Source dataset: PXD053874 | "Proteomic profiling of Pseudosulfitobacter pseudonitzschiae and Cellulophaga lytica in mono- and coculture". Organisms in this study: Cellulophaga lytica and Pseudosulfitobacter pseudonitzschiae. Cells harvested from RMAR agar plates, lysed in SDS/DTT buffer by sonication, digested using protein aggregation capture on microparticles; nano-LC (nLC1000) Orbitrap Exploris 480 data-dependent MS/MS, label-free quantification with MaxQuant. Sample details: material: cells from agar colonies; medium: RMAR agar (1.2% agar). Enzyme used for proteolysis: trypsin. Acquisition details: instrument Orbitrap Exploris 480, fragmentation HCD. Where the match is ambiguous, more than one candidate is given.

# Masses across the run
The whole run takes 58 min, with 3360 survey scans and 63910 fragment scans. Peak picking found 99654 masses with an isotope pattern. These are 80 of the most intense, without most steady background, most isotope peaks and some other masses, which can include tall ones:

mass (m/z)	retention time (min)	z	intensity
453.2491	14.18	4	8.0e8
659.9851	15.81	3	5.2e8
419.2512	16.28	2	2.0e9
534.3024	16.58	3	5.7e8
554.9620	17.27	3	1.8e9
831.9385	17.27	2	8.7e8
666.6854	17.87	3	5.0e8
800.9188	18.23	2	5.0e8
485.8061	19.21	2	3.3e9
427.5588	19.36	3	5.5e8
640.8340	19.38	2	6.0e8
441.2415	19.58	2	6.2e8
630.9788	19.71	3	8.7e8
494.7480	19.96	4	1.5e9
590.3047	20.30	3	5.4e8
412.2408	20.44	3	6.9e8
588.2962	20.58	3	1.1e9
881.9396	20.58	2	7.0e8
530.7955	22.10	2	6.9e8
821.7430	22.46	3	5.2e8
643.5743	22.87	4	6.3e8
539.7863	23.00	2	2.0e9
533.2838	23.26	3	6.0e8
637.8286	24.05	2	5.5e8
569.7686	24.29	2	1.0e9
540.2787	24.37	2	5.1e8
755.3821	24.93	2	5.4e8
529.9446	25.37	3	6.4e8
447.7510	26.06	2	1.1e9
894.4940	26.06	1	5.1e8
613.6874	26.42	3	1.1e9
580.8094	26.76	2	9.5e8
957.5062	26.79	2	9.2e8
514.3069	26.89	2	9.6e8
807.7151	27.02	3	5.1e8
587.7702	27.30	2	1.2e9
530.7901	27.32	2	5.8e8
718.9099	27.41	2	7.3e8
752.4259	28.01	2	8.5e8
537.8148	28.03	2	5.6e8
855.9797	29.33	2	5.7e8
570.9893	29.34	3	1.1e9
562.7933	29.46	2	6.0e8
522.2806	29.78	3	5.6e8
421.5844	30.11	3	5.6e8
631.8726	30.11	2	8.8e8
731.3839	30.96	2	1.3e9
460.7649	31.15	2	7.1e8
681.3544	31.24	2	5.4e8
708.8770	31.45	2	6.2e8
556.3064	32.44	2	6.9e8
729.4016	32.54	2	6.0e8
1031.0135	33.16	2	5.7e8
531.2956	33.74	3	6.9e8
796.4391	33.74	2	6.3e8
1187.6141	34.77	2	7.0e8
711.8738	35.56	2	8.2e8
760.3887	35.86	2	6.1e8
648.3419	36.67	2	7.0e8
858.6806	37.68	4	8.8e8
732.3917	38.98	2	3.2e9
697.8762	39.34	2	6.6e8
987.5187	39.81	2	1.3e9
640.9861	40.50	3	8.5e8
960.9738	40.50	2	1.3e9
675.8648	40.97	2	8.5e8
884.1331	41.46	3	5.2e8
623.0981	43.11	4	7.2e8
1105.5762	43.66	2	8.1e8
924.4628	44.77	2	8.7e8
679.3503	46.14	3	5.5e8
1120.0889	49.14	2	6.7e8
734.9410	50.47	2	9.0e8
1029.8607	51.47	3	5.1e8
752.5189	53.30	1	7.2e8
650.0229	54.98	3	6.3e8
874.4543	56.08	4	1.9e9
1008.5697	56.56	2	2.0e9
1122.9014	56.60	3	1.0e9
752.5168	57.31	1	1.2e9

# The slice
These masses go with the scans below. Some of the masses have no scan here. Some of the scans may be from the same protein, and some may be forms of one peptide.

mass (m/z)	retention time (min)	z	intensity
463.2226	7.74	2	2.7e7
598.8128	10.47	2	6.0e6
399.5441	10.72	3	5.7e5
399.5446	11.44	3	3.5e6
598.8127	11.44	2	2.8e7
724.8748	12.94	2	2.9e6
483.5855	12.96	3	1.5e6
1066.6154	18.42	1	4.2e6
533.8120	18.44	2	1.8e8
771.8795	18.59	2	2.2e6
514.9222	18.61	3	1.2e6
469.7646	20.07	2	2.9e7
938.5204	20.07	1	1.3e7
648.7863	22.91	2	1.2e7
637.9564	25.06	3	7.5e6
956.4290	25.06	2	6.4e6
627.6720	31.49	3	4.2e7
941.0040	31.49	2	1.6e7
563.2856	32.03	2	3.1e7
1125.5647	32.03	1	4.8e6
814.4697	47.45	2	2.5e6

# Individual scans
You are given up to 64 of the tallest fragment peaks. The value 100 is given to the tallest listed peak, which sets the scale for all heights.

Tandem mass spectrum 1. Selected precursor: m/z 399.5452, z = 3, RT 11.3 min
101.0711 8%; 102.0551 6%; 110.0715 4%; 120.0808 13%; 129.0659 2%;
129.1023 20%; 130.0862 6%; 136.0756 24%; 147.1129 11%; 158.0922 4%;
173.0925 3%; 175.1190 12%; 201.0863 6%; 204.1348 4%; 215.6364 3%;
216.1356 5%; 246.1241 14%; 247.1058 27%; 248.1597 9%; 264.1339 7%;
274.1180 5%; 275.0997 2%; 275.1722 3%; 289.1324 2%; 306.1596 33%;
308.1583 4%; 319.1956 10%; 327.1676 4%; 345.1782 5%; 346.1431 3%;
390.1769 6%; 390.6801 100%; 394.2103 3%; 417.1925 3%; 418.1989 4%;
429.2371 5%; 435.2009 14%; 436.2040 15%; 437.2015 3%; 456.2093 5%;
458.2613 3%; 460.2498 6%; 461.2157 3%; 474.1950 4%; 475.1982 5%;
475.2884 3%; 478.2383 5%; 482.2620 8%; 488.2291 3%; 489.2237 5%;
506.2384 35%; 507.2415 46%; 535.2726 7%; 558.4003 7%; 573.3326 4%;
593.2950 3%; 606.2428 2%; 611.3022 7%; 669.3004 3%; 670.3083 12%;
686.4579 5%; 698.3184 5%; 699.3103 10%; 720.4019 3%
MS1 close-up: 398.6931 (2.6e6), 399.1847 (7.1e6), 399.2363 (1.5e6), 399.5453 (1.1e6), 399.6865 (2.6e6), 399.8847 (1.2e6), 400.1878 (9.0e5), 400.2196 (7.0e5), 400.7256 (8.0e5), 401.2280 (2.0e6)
Possible identities:
- SKELQEYATK (prob. 99%)
Peaks accounted for: 306.1596 y5²⁺ | 136.0756 imm Y | 129.1023 y1-H2O | 147.1129 y1 | 319.1956 y3 | 248.1597 y2 | 482.2620 y4 | 101.0711 imm Q | 611.3022 y5 | 102.0551 imm E | 130.0862 y1-NH3 | 345.1782 b3 | 216.1356 b2 | 327.1676 b3-H2O | 458.2613 b4 | 173.0925 b3²⁺ | 593.2950 y5-H2O

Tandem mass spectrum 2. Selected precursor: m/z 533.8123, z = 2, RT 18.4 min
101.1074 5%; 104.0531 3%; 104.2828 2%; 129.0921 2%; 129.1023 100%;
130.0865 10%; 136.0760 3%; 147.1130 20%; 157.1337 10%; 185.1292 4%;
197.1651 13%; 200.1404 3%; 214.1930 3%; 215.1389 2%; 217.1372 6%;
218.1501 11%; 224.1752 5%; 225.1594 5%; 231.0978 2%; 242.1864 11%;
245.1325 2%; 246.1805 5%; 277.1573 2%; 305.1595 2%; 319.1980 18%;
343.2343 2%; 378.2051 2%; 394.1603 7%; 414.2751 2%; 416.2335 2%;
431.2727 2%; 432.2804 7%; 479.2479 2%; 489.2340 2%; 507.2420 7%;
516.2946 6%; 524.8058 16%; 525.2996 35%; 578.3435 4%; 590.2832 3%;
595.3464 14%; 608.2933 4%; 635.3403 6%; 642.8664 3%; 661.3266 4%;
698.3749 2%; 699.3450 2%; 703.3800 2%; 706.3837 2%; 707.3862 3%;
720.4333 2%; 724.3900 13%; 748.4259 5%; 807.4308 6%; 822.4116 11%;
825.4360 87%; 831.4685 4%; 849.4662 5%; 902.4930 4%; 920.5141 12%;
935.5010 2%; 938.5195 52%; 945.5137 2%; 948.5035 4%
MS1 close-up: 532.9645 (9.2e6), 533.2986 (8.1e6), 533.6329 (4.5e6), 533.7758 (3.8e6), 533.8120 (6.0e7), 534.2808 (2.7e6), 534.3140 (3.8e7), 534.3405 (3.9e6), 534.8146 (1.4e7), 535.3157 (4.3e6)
Possible identities:
- KLTEYLTAK (prob. 99%)
Peaks accounted for: 129.1023 y1-H2O | 825.4360 y7 | 938.5195 y8 | 525.2996 parent-NH3²⁺ | 147.1130 y1 | 319.1980 y3 | 524.8058 parent-H2O²⁺ | 595.3464 y5 | 724.3900 y6 | 920.5141 b8 | 242.1864 b2 | 218.1501 y2 | 130.0865 y1-NH3 | 394.1603 internal TEY | 432.2804 y4 | 507.2420 internal LTEY | 635.3403 b5 | 807.4308 y7-H2O | 101.1074 a1 | 748.4259 b6 | 849.4662 b7 | 225.1594 b2-NH3 | 224.1752 b2-H2O | 902.4930 b8-H2O | 831.4685 b7-H2O | 214.1930 a2 | 136.0760 imm Y | 200.1404 y2-H2O | 215.1389 internal LT | 706.3837 y6-H2O | 378.2051 internal YLT | 416.2335 b7-H2O²⁺ | 343.2343 b3 | 231.0978 internal TE | 720.4333 a6 | 414.2751 y4-H2O | 277.1573 internal YL

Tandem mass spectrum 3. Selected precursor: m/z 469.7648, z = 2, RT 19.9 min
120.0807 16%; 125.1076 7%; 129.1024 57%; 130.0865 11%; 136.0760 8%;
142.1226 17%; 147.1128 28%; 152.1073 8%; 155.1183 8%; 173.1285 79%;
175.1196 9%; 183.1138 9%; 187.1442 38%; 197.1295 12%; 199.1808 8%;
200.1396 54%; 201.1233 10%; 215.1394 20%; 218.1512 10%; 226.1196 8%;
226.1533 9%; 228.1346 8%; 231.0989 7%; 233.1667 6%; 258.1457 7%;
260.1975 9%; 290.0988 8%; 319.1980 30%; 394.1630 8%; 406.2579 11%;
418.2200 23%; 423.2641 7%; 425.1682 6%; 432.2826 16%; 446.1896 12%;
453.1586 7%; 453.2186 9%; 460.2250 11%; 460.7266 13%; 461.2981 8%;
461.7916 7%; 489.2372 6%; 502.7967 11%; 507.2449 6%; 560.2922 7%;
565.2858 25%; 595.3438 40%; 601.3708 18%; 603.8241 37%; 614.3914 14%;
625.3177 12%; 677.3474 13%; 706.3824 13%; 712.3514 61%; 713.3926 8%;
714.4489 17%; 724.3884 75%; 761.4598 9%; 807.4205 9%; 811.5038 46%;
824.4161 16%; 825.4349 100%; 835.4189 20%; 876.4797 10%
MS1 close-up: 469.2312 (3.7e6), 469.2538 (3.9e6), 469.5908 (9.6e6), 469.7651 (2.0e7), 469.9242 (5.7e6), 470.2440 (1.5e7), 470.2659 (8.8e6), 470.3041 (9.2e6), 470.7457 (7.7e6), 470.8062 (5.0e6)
Relative to scan 2, this peptide measures about 128.10 Da lighter. Shared peaks include scan 2's y1, y2, y3, y4, y5, y6 and y7. Moved by the same mass: that scan's b3 to 215.1394 (b2 here), b5 to 507.2449 (b4 here).
Possible identities:
- LTEYLTAK (prob. 99%)
Peaks accounted for: 825.4349 y7 | 724.3884 y6 | 129.1024 y1-H2O | 200.1396 y2-H2O | 595.3438 y5 | 187.1442 a2 | 319.1980 y3 | 147.1128 y1 | 215.1394 b2 | 432.2826 y4 | 706.3824 y6-H2O | 197.1295 b2-H2O | 130.0865 y1-NH3 | 218.1512 y2 | 201.1233 y2-NH3 | 807.4205 y7-H2O | 136.0760 imm Y | 394.1630 internal TEY | 489.2372 b4-H2O | 507.2449 b4

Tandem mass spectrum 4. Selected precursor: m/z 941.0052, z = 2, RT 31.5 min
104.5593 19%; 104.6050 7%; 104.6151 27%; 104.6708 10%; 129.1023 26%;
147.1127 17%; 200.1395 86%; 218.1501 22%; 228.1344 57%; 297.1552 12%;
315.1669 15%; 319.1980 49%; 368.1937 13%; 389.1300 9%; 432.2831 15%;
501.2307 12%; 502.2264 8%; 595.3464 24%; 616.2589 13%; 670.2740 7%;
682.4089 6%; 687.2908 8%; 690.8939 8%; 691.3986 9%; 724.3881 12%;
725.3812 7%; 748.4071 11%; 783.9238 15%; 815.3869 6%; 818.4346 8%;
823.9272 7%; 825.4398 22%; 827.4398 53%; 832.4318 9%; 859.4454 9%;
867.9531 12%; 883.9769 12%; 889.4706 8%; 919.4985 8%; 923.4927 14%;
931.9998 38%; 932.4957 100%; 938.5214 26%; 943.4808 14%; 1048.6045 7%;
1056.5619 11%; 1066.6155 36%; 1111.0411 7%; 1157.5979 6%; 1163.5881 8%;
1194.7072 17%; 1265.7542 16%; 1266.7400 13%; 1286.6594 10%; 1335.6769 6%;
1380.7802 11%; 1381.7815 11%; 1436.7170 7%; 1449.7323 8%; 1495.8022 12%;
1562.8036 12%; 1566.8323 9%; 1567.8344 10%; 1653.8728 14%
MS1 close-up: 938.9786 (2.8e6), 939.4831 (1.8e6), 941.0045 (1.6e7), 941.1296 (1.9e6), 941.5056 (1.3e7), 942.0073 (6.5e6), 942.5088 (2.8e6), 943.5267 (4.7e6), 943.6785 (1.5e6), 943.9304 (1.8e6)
Against scan 2, this peptide measures about 814.39 Da heavier. Shared peaks include scan 2's y1, y2, y3, y4, y5, y6, y7 and y8. Shifted by that mass: scan 2's b2 to 1056.5619 (b10 here), b5 to 1449.7323 (b13 here), b6 to 1562.8036 (b14 here).
Possible identities:
- NLSADDAKKLTEYLTAK (prob. 99%)
Peaks accounted for: 932.4957 parent-NH3²⁺ | 200.1395 a2 | 228.1344 b2 | 827.4398 y15²⁺ | 319.1980 y3 | 931.9998 parent-H2O²⁺ | 1066.6155 y9 | 129.1023 y1-H2O | 938.5214 y8 | 595.3464 y5 | 218.1501 y2 | 825.4398 y7 | 1194.7072 y10 | 147.1127 y1 | 1265.7542 y11 | 432.2831 y4 | 783.9238 y14²⁺ | 315.1669 b3 | 1653.8728 y15 | 943.4808 b9 | 368.1937 b4-H2O | 616.2589 b6 | 501.2307 b5 | 1495.8022 y13 | 1562.8036 b14 | 297.1552 b3-H2O | 724.3881 y6 | 883.9769 y16²⁺ | 867.9531 b16²⁺ | 748.4071 y13²⁺ | 1056.5619 b10 | 1381.7815 y12 iso1 | 1380.7802 y12 | 1286.6594 b12 | 1567.8344 y14 iso1 | 832.4318 b15²⁺ | 389.1300 internal SADD | 691.3986 y12²⁺ iso1 | 859.4454 b16-NH3²⁺ | 1566.8323 y14 | 1449.7323 b13 | 687.2908 b7 | 690.8939 y12²⁺ | 818.4346 y15-H2O²⁺ | 1048.6045 y9-H2O | 823.9272 b15-NH3²⁺ | 670.2740 b7-NH3 | 815.3869 b8

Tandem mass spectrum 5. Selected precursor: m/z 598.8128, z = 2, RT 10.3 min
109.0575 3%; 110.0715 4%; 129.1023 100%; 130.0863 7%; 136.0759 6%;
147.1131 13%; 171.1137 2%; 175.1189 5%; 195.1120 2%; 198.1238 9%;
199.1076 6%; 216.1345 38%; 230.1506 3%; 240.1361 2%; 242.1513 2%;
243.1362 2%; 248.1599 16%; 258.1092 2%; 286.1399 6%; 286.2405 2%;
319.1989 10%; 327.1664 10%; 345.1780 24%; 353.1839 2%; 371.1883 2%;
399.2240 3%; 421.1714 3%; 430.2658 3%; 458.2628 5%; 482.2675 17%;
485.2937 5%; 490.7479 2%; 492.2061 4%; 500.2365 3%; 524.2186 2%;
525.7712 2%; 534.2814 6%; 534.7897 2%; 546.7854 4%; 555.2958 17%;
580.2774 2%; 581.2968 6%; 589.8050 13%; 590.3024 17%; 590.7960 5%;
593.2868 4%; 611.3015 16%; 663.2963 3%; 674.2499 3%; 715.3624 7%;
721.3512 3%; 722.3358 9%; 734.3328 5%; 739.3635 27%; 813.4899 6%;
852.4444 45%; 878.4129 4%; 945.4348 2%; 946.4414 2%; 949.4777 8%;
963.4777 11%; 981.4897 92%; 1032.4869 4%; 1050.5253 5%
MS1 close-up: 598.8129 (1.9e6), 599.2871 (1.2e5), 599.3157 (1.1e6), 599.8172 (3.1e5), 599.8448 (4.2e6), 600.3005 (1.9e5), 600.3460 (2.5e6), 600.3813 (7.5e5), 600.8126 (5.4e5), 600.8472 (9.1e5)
The same neutral mass as scan 1, in a different charge state. Shared peaks include scan 1's b2, b3, b4, y1, y2, y3, y4 and y5.
Possible identities:
- SKELQEYATK (prob. 99%)
Peaks accounted for: 129.1023 y1-H2O | 981.4897 y8 | 852.4444 y7 | 216.1345 b2 | 739.3635 y6 | 345.1780 b3 | 555.2958 y9²⁺ | 482.2675 y4 | 590.3024 parent-NH3²⁺ | 248.1599 y2 | 611.3015 y5 | 589.8050 parent-H2O²⁺ | 147.1131 y1 | 963.4777 y8-H2O | 319.1989 y3 | 327.1664 b3-H2O | 722.3358 y6-NH3 | 198.1238 b2-H2O | 949.4777 b8 | 130.0863 y1-NH3 | 715.3624 b6 | 136.0759 imm Y | 199.1076 b2-NH3 | 458.2628 b4 | 1050.5253 b9 | 878.4129 b7 | 546.7854 y9-NH3²⁺ | 593.2868 y5-H2O | 492.2061 internal QEYA | 1032.4869 b9-H2O | 721.3512 y6-H2O | 230.1506 y2-H2O | 500.2365 internal ELQE | 430.2658 a4 | 421.1714 internal QEY | 243.1362 internal EL | 242.1513 internal LQ | 258.1092 internal QE

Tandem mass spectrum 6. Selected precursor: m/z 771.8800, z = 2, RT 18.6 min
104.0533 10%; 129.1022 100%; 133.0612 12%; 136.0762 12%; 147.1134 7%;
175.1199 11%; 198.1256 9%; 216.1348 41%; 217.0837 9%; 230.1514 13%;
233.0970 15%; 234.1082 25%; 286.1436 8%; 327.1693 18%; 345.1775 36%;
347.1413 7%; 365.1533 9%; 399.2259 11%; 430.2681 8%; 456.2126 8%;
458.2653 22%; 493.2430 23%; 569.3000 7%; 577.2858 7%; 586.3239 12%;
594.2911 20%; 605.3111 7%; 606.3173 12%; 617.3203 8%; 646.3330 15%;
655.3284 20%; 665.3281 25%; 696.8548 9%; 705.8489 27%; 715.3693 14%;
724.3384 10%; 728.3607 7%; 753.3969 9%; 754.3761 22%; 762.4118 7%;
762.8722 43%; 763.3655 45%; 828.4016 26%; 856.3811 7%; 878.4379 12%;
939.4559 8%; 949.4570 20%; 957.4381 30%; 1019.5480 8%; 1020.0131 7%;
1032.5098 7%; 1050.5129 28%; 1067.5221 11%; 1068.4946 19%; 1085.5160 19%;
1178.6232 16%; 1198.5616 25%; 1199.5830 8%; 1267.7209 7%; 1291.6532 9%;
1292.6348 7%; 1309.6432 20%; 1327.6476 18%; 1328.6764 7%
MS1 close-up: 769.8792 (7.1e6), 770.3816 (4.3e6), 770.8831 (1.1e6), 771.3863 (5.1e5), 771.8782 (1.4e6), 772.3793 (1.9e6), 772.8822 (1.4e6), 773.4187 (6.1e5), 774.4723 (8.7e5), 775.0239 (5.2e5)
Against scan 1, this peptide measures about 346.13 Da heavier. Shared peaks include scan 1's b2, b3 and b4. Shifted by that mass: that scan's y1 to 493.2430 (y4 here), y2 to 594.2911 (y5 here), y3 to 665.3281 (y6 here), y4 to 828.4016 (y7 here), y5 to 957.4381 (y8 here).
Possible identities:
- SKELQEYATKMTN (prob. 99%)
Peaks accounted for: 763.3655 parent-NH3²⁺ | 762.8722 parent-H2O²⁺ | 216.1348 b2 | 345.1775 b3 | 957.4381 y8 | 1050.5129 b9 | 705.8489 b12²⁺ | 828.4016 y7 | 1198.5616 y10 | 665.3281 y6 | 234.1082 y2 | 493.2430 y4 | 458.2653 b4 | 594.2911 y5 | 655.3284 b11²⁺ | 949.4570 b8 | 1309.6432 b11 | 327.1693 b3-H2O | 1178.6232 b10 | 646.3330 b11-H2O²⁺ | 233.0970 internal MT | 715.3693 b6 | 230.1514 internal TK | 136.0762 imm Y | 878.4379 b7 | 133.0612 y1 | 586.3239 b5 | 104.0533 imm M | 696.8548 b12-H2O²⁺ | 217.0837 y2-NH3 | 1291.6532 b11-H2O | 365.1533 y3 | 198.1256 b2-H2O | 430.2681 a4 | 569.3000 b5-NH3 | 1032.5098 b9-H2O | 1292.6348 b11-NH3 | 728.3607 y12²⁺ | 347.1413 y3-H2O

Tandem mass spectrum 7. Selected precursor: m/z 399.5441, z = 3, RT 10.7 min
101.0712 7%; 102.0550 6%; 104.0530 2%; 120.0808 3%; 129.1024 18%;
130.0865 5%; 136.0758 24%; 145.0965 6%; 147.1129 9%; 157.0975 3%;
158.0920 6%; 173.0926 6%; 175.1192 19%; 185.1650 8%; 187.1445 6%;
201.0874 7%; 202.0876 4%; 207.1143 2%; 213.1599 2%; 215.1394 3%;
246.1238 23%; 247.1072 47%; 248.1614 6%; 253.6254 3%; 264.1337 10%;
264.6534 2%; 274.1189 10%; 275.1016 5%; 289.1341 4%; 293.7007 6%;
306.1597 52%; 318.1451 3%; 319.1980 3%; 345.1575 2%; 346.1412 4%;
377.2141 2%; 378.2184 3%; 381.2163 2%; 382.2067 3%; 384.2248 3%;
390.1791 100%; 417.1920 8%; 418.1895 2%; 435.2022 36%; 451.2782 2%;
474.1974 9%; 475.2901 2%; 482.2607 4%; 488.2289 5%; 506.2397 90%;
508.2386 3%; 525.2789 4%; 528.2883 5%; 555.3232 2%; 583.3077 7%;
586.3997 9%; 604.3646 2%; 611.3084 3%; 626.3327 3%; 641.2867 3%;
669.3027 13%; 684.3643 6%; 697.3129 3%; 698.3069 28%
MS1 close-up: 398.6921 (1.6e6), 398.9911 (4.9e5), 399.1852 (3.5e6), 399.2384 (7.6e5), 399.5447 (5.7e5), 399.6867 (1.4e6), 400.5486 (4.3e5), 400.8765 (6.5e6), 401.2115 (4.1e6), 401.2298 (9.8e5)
Same neutral mass as scan 5, at another charge and at about the same time. Recurring here: scan 5's y1, y2, y3, y4 and y5.
Possible identities:
- SKELQEYATK (prob. 99%)
Peaks accounted for: 306.1597 y5²⁺ | 136.0758 imm Y | 129.1024 y1-H2O | 147.1129 y1 | 101.0712 imm Q | 248.1614 y2 | 173.0926 b3²⁺ | 102.0550 imm E | 130.0865 y1-NH3 | 482.2607 y4 | 319.1980 y3 | 611.3084 y5

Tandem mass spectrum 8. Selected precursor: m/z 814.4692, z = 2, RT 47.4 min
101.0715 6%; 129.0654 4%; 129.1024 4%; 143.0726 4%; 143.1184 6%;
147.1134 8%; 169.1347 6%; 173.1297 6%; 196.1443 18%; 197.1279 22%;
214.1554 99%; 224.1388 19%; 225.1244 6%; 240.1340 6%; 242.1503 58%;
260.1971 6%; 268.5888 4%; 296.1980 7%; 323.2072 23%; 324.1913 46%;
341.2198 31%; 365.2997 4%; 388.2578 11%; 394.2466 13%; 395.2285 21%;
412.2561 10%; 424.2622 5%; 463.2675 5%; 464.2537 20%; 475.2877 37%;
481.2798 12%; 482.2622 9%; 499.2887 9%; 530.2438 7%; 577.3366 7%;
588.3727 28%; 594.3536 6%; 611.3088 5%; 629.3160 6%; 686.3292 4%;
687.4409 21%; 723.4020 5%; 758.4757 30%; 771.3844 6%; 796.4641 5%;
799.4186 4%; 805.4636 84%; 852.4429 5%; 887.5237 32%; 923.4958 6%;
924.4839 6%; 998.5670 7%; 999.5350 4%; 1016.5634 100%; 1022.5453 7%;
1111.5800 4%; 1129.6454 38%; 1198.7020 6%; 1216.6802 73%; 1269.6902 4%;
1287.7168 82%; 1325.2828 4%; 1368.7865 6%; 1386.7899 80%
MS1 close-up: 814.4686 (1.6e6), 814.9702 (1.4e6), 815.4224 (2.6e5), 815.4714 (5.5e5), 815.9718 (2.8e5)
Possible identities:
- QIVASIEEAVLSGALK (prob. 99%)
Peaks accounted for: 1016.5634 y10 | 214.1554 a2 | 805.4636 parent-H2O²⁺ | 1287.7168 y13 | 1386.7899 y14 | 1216.6802 y12 | 242.1503 b2 | 324.1913 b3-NH3 | 1129.6454 y11 | 475.2877 y5 | 887.5237 y9 | 341.2198 b3 | 758.4757 y8 | 588.3727 y6 | 323.2072 b3-H2O | 395.2285 b4-NH3 | 687.4409 y7 | 224.1388 b2-H2O | 394.2466 b4-H2O | 481.2798 b5-H2O | 388.2578 y4 | 412.2561 b4 | 482.2622 b5-NH3 | 499.2887 b5 | 147.1134 y1 | 1022.5453 b10-H2O | 101.0715 a1 | 225.1244 b2-NH3 | 260.1971 y2 | 1368.7865 y14-H2O | 852.4429 b8-H2O | 723.4020 b7-H2O | 999.5350 y10-NH3 | 129.0654 internal GA | 129.1024 y1-H2O

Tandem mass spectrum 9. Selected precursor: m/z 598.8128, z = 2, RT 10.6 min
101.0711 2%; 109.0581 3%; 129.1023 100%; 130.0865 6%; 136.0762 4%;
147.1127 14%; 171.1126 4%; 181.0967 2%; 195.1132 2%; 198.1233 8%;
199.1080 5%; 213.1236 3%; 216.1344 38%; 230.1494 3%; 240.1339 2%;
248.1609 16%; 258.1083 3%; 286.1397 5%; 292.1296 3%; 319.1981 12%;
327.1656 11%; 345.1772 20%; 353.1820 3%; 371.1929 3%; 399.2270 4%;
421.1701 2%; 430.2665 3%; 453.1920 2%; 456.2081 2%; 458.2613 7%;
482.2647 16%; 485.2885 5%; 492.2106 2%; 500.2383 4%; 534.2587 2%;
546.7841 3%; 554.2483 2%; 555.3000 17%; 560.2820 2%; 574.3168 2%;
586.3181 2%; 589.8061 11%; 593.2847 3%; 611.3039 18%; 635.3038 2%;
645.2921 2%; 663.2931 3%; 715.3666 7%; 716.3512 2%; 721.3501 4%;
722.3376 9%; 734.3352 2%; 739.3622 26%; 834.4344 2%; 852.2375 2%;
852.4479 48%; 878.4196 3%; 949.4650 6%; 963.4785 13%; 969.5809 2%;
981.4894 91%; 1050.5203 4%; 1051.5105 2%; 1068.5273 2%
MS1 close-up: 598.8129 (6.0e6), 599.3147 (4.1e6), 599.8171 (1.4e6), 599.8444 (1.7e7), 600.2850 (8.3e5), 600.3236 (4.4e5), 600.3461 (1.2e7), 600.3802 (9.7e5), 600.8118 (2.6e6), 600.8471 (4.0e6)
Same precursor as scan 5 and at about the same time. Shared peaks include that scan's y2, y3, y4, y5, y6, y7, y8 and y9²⁺.
Possible identities:
- SKELQEYATK (prob. 99%)
Peaks accounted for: 129.1023 y1-H2O | 981.4894 y8 | 852.4479 y7 | 216.1344 b2 | 739.3622 y6 | 345.1772 b3 | 611.3039 y5 | 555.3000 y9²⁺ | 482.2647 y4 | 248.1609 y2 | 147.1127 y1 | 963.4785 y8-H2O | 319.1981 y3 | 589.8061 parent-H2O²⁺ | 327.1656 b3-H2O | 722.3376 y6-NH3 | 198.1233 b2-H2O | 458.2613 b4 | 715.3666 b6 | 130.0865 y1-NH3 | 949.4650 b8 | 199.1080 b2-NH3 | 1050.5203 b9 | 721.3501 y6-H2O | 136.0762 imm Y | 500.2383 internal ELQE | 878.4196 b7 | 371.1929 internal ELQ | 546.7841 y9-NH3²⁺ | 430.2665 a4 | 258.1083 internal QE | 230.1494 y2-H2O | 353.1820 internal ELQ-H2O | 586.3181 b5 | 492.2106 internal QEYA | 101.0711 imm Q | 421.1701 internal QEY | 534.2587 internal LQEY | 834.4344 y7-H2O

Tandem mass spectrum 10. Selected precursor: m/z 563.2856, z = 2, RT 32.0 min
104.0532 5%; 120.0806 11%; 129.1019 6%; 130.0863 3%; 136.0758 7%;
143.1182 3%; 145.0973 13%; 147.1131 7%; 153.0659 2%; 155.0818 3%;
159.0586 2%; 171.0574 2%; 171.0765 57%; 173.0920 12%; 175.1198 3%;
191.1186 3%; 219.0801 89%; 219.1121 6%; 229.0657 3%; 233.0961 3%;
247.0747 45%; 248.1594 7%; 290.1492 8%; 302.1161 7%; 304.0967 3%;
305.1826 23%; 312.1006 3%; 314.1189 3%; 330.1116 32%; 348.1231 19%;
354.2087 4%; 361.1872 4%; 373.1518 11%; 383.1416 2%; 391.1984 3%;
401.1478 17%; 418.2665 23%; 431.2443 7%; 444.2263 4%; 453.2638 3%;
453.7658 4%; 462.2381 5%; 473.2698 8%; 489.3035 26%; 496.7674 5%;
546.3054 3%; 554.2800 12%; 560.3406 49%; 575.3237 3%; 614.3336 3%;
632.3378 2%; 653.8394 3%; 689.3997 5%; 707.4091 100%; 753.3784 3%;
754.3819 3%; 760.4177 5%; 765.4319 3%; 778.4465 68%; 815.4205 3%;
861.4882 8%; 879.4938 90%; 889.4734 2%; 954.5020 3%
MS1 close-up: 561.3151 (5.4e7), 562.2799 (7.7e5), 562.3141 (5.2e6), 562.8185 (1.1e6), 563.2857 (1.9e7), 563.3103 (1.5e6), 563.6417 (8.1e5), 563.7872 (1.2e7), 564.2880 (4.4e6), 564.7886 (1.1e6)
Possible identities:
- DMTAFAALGTK (prob. 99%)
Peaks accounted for: 707.4091 y7 | 879.4938 y9 | 219.0801 a2 | 778.4465 y8 | 560.3406 y6 | 247.0747 b2 | 330.1116 b3-H2O | 489.3035 y5 | 305.1826 y3 | 418.2665 y4 | 348.1231 b3 | 401.1478 b4-H2O | 145.0973 internal TA-CO | 554.2800 parent-H2O²⁺ | 173.0920 internal TA | 120.0806 imm F | 290.1492 internal AFA | 861.4882 y9-H2O | 431.2443 y9-H2O²⁺ | 248.1594 y2 | 147.1131 y1 | 129.1019 y1-H2O | 219.1121 internal AF | 104.0532 imm M | 689.3997 y7-H2O | 496.7674 y10-H2O²⁺ | 361.1872 internal AFAA | 354.2087 y7²⁺ | 191.1186 internal AF-CO | 391.1984 internal TAFA | 229.0657 b2-H2O | 155.0818 internal TA-H2O | 233.0961 internal MT | 130.0863 y1-NH3

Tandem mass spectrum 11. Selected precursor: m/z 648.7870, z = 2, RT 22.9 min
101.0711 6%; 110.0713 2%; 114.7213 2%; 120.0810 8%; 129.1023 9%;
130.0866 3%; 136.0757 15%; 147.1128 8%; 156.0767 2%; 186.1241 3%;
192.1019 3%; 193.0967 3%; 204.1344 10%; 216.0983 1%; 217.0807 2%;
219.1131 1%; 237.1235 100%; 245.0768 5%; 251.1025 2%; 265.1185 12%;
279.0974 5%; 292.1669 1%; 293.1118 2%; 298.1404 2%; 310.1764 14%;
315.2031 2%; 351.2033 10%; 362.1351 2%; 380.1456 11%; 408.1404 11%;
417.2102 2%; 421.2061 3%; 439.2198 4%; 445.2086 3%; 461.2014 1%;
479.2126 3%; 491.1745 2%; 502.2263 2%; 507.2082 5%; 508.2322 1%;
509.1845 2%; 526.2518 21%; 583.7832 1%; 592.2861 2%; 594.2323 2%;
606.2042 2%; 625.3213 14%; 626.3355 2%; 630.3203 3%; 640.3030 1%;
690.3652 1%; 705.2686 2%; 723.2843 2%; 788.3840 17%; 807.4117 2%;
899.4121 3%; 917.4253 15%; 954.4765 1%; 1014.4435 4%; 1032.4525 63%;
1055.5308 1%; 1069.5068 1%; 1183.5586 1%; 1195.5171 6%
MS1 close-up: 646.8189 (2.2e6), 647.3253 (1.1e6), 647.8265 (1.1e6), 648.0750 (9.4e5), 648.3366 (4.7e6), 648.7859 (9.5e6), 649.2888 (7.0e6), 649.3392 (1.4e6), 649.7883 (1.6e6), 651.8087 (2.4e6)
Possible identities:
- TYDEYVSEYK (prob. 99%)
Peaks accounted for: 237.1235 a2 | 1032.4525 y8 | 526.2518 y4 | 788.3840 y6 | 136.0757 imm Y | 917.4253 y7 | 310.1764 y2 | 625.3213 y5 | 265.1185 b2 | 380.1456 b3 | 408.1404 internal YDE | 129.1023 y1-H2O | 147.1128 y1 | 1195.5171 y9 | 245.0768 internal DE | 279.0974 internal YD | 507.2082 internal DEYV | 439.2198 y3 | 1014.4435 y8-H2O | 899.4121 y7-H2O | 130.0866 y1-NH3 | 421.2061 y3-H2O | 479.2126 internal EYVS | 509.1845 b4 | 217.0807 internal SE | 362.1351 b3-H2O | 491.1745 b4-H2O | 251.1025 internal YD-CO | 293.1118 internal EY | 292.1669 y2-H2O

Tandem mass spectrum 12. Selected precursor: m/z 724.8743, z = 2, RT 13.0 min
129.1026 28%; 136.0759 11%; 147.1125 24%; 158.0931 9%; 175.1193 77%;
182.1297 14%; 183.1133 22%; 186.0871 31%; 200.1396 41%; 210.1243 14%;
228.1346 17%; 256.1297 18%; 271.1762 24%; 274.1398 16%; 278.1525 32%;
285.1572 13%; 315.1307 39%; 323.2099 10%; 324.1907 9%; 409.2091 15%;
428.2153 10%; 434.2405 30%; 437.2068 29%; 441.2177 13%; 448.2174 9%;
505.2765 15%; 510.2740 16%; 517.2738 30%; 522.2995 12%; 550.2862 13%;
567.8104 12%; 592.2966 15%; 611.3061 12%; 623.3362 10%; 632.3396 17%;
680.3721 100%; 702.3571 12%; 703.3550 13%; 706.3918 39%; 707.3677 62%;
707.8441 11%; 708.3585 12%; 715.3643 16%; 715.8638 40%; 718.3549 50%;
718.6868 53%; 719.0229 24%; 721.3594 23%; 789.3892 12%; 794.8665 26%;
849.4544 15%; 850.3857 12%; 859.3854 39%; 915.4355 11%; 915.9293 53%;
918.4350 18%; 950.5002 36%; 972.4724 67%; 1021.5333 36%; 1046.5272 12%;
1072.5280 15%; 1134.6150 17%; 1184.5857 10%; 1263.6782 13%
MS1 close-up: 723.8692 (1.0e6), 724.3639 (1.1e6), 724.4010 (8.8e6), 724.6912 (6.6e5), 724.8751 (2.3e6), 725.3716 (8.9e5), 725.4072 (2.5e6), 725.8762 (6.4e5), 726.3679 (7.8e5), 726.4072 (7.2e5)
Possible identities:
- GQELATKSQEVMK (prob. 99%)
Peaks accounted for: 715.8638 parent-H2O²⁺ | 315.1307 b3 | 1021.5333 y9 | 950.5002 y8 | 278.1525 y2 | 186.0871 b2 | 129.1026 y1-H2O | 147.1125 y1 | 721.3594 y6 | 632.3396 y11²⁺ | 1134.6150 y10 | 1072.5280 b10 | 849.4544 y7 | 1263.6782 y11 | 703.3550 y6-H2O | 567.8104 y10²⁺ | 623.3362 y11-H2O²⁺ | 428.2153 b4 | 158.0931 a2

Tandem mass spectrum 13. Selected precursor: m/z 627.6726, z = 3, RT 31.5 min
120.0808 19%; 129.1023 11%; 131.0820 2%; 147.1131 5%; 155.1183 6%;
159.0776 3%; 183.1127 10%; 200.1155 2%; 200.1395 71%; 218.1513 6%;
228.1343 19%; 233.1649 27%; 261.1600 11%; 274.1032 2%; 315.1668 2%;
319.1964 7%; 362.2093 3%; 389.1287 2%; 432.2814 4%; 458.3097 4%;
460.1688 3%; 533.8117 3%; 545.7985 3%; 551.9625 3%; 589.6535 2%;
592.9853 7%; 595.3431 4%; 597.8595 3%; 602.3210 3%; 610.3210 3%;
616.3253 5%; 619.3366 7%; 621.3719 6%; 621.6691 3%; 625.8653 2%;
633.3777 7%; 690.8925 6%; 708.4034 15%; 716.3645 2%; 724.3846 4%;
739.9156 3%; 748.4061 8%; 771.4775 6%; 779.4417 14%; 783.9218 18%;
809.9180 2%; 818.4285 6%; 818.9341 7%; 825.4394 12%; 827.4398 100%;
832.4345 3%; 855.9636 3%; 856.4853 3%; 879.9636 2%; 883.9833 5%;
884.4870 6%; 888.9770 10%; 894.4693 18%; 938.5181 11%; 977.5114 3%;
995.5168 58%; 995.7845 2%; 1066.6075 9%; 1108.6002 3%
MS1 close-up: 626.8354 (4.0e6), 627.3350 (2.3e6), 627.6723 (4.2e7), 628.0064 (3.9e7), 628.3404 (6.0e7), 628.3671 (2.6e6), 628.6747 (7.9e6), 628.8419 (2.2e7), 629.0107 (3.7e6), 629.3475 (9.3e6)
The same neutral mass as scan 4, at another charge and at about the same time. Recurring here: that scan's y7, y8, y9, y12²⁺, y13²⁺, y14²⁺, y15²⁺ and y16²⁺.
Possible identities:
- NLSADDAKKLTEYLTAK (prob. 99%)
Peaks accounted for: 827.4398 y15²⁺ | 200.1395 a2 | 228.1343 b2 | 783.9218 y14²⁺ | 825.4394 y7 | 129.1023 y1-H2O | 938.5181 y8 | 1066.6075 y9 | 748.4061 y13²⁺ | 319.1964 y3 | 633.3777 y11²⁺ | 818.9341 y15-NH3²⁺ | 818.4285 y15-H2O²⁺ | 690.8925 y12²⁺ | 218.1513 y2 | 884.4870 y16²⁺ iso1 | 147.1131 y1 | 883.9833 y16²⁺ | 724.3846 y6 | 595.3431 y5 | 432.2814 y4 | 832.4345 b15²⁺ | 597.8595 y10²⁺ | 533.8117 y9²⁺ | 551.9625 y15³⁺ | 159.0776 internal SA | 621.6691 parent-H2O³⁺ | 589.6535 y16³⁺ | 389.1287 internal SADD | 274.1032 internal SAD | 716.3645 b13-H2O²⁺ | 131.0820 internal SA-CO | 315.1668 b3
Probable second peptide in the scan: FLTDASYVALR, 2+, precursor 628.34. Ions: 261.1600 b2 | 362.2093 b3 | 458.3097 y4 | 621.3719 y5 | 708.4034 y6 | 779.4417 y7 | 894.4693 y8 | 995.5168 y9 | 1108.6002 y10

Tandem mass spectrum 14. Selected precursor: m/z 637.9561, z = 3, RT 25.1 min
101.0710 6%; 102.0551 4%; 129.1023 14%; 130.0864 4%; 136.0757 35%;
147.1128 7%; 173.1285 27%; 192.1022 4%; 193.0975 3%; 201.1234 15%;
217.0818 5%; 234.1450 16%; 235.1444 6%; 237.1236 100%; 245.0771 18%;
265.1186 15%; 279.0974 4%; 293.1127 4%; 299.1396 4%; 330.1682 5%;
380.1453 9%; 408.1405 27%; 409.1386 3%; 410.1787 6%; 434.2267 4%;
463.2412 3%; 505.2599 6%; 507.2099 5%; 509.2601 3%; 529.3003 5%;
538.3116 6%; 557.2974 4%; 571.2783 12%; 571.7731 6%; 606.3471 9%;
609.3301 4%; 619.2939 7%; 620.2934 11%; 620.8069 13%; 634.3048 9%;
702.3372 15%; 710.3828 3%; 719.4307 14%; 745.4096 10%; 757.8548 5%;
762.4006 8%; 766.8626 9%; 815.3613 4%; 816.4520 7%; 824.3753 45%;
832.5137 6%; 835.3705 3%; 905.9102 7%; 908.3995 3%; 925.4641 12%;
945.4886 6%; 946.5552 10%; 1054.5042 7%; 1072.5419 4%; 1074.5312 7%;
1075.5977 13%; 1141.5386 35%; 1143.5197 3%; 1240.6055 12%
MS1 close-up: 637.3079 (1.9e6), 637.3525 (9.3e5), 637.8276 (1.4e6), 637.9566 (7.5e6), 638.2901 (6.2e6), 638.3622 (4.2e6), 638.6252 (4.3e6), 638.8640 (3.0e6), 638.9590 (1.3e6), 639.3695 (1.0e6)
Relative to scan 11, this peptide measures about 615.29 Da heavier. The peaks in common include that scan's b2, b3 and y1. Moved by the same mass: that scan's y2 to 925.4641 (y8 here), y3 to 1054.5042 (y9 here), y4 to 1141.5386 (y10 here), y5 to 1240.6055 (y11 here).
Possible identities:
- TYDEYVSEYKEAAESK (prob. 99%)
Peaks accounted for: 237.1236 a2 | 824.3753 y14²⁺ | 136.0757 imm Y | 1141.5386 y10 | 408.1405 internal YDE | 245.0771 internal DE | 234.1450 y2 | 265.1186 b2 | 702.3372 y12²⁺ | 129.1023 y1-H2O | 620.8069 y11²⁺ | 571.2783 y10²⁺ | 925.4641 y8 | 1240.6055 y11 | 634.3048 y6 | 766.8626 y13²⁺ | 380.1453 b3 | 762.4006 y7 | 1054.5042 y9 | 905.9102 y15²⁺ | 147.1128 y1 | 505.2599 y5 | 217.0818 internal SE | 507.2099 internal DEYV | 757.8548 y13-H2O²⁺ | 815.3613 y14-H2O²⁺ | 130.0864 y1-NH3 | 279.0974 internal YD | 102.0551 imm E | 293.1127 internal EY | 434.2267 y4

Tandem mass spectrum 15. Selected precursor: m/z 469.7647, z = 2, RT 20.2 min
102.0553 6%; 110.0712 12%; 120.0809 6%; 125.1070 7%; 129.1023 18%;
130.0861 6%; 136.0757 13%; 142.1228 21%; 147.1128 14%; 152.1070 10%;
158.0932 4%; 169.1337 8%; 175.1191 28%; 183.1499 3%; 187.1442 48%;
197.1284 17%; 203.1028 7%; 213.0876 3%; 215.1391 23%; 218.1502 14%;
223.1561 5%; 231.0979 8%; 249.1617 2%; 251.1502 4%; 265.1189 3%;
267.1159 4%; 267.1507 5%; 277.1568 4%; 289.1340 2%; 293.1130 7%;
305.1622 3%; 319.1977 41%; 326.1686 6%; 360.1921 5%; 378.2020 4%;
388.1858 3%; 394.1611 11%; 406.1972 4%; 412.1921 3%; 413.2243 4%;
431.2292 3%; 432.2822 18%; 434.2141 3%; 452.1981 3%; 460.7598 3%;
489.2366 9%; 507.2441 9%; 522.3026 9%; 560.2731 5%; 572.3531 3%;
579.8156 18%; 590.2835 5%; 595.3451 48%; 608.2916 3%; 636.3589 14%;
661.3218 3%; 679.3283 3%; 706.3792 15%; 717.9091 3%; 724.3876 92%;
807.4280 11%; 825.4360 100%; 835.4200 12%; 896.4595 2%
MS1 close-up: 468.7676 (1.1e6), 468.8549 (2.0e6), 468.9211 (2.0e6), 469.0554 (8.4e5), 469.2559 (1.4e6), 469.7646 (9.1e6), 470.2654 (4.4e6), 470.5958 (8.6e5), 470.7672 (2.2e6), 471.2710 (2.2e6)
The same precursor as scan 3 and at about the same time. Recurring here: that scan's b4, y1, y2, y3, y4, y5, y6 and y7.
Possible identities:
- LTEYLTAK (prob. 99%)
Peaks accounted for: 825.4360 y7 | 724.3876 y6 | 595.3451 y5 | 187.1442 a2 | 319.1977 y3 | 215.1391 b2 | 129.1023 y1-H2O | 432.2822 y4 | 197.1284 b2-H2O | 706.3792 y6-H2O | 147.1128 y1 | 218.1502 y2 | 136.0757 imm Y | 807.4280 y7-H2O | 394.1611 internal TEY | 507.2441 b4 | 489.2366 b4-H2O | 231.0979 internal TE | 293.1130 internal EY | 203.1028 internal TE-CO | 326.1686 b3-H2O | 130.0861 y1-NH3 | 102.0553 imm E | 360.1921 internal YLT-H2O | 378.2020 internal YLT | 406.1972 internal EYL | 277.1568 internal YL | 413.2243 y7²⁺ | 213.0876 internal TE-H2O | 265.1189 internal EY-CO | 460.7598 parent-H2O²⁺ | 388.1858 internal EYL-H2O | 249.1617 internal YL-CO

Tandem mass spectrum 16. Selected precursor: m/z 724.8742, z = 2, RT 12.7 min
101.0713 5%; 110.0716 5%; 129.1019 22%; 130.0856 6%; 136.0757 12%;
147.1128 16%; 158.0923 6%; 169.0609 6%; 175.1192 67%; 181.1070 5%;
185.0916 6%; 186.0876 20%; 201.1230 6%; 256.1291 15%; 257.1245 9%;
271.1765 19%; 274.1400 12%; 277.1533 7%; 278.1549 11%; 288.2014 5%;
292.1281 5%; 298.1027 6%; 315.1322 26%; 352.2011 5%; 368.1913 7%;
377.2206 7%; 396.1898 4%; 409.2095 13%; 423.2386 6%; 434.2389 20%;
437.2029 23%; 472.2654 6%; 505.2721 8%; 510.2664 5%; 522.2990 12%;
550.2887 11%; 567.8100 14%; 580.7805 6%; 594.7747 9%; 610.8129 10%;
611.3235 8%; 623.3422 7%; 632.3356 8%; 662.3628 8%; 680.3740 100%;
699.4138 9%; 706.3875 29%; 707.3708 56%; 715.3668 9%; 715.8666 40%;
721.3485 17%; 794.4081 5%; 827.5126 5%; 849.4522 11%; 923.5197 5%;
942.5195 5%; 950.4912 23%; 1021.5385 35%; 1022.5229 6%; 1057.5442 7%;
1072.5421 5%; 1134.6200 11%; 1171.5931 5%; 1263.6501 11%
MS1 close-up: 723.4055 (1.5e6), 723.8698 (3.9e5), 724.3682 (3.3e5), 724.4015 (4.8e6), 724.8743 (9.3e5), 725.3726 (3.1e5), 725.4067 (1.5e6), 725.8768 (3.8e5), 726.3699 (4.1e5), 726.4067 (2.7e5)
Same precursor as scan 12 and at about the same time. Recurring here: scan 12's y6, y7, y8, y9, y10, y10²⁺, y11 and y11²⁺.
Possible identities:
- GQELATKSQEVMK (prob. 99%)
Peaks accounted for: 715.8666 parent-H2O²⁺ | 1021.5385 y9 | 315.1322 b3 | 950.4912 y8 | 129.1019 y1-H2O | 186.0876 b2 | 721.3485 y6 | 147.1128 y1 | 567.8100 y10²⁺ | 1263.6501 y11 | 1134.6200 y10 | 278.1549 y2 | 849.4522 y7 | 632.3356 y11²⁺ | 377.2206 y3 | 158.0923 a2 | 169.0609 b2-NH3 | 130.0856 y1-NH3 | 298.1027 b3-NH3 | 101.0713 imm Q | 1072.5421 b10 | 1171.5931 b11

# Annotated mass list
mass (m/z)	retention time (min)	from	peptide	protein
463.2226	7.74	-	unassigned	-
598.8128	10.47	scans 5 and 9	SKELQEYATK	Lipoprotein (F0REU3)
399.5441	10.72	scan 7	SKELQEYATK	Lipoprotein (F0REU3)
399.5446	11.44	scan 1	SKELQEYATK	Lipoprotein (F0REU3)
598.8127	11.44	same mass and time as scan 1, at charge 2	SKELQEYATK	Lipoprotein (F0REU3)
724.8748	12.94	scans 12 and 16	GQELATKSQEVMK	Lipoprotein (F0REU3)
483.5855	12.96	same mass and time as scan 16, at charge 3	GQELATKSQEVMK	Lipoprotein (F0REU3)
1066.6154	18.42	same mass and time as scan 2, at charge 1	KLTEYLTAK	Lipoprotein (F0REU3)
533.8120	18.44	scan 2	KLTEYLTAK	Lipoprotein (F0REU3)
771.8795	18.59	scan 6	SKELQEYATKMTN	Lipoprotein (F0REU3)
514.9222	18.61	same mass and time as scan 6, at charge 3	SKELQEYATKMTN	Lipoprotein (F0REU3)
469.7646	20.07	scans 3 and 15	LTEYLTAK	Lipoprotein (F0REU3)
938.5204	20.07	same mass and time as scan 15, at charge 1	LTEYLTAK	Lipoprotein (F0REU3)
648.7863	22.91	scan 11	TYDEYVSEYK	Lipoprotein (F0REU3)
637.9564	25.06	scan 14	TYDEYVSEYKEAAESK	Lipoprotein (F0REU3)
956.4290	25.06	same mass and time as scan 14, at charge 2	TYDEYVSEYKEAAESK	Lipoprotein (F0REU3)
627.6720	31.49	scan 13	NLSADDAKKLTEYLTAK	Lipoprotein (F0REU3)
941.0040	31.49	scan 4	NLSADDAKKLTEYLTAK	Lipoprotein (F0REU3)
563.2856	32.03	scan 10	DMTAFAALGTK	Lipoprotein (F0REU3)
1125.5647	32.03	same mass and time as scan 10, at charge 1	DMTAFAALGTK	Lipoprotein (F0REU3)
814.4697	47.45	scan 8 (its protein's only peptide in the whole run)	QIVASIEEAVLSGALK	Transcriptional regulator, GntR family (F0RGX2) (rests on one peptide)

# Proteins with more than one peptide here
- Scans 1, 2, 3, 4, 5, 6, 7, 9, 10, 11, 12, 13, 14, 15 and 16: 9 peptides of Lipoprotein (Celly_1069, F0REU3). These scans cover residues 82-151 of its 151 residues.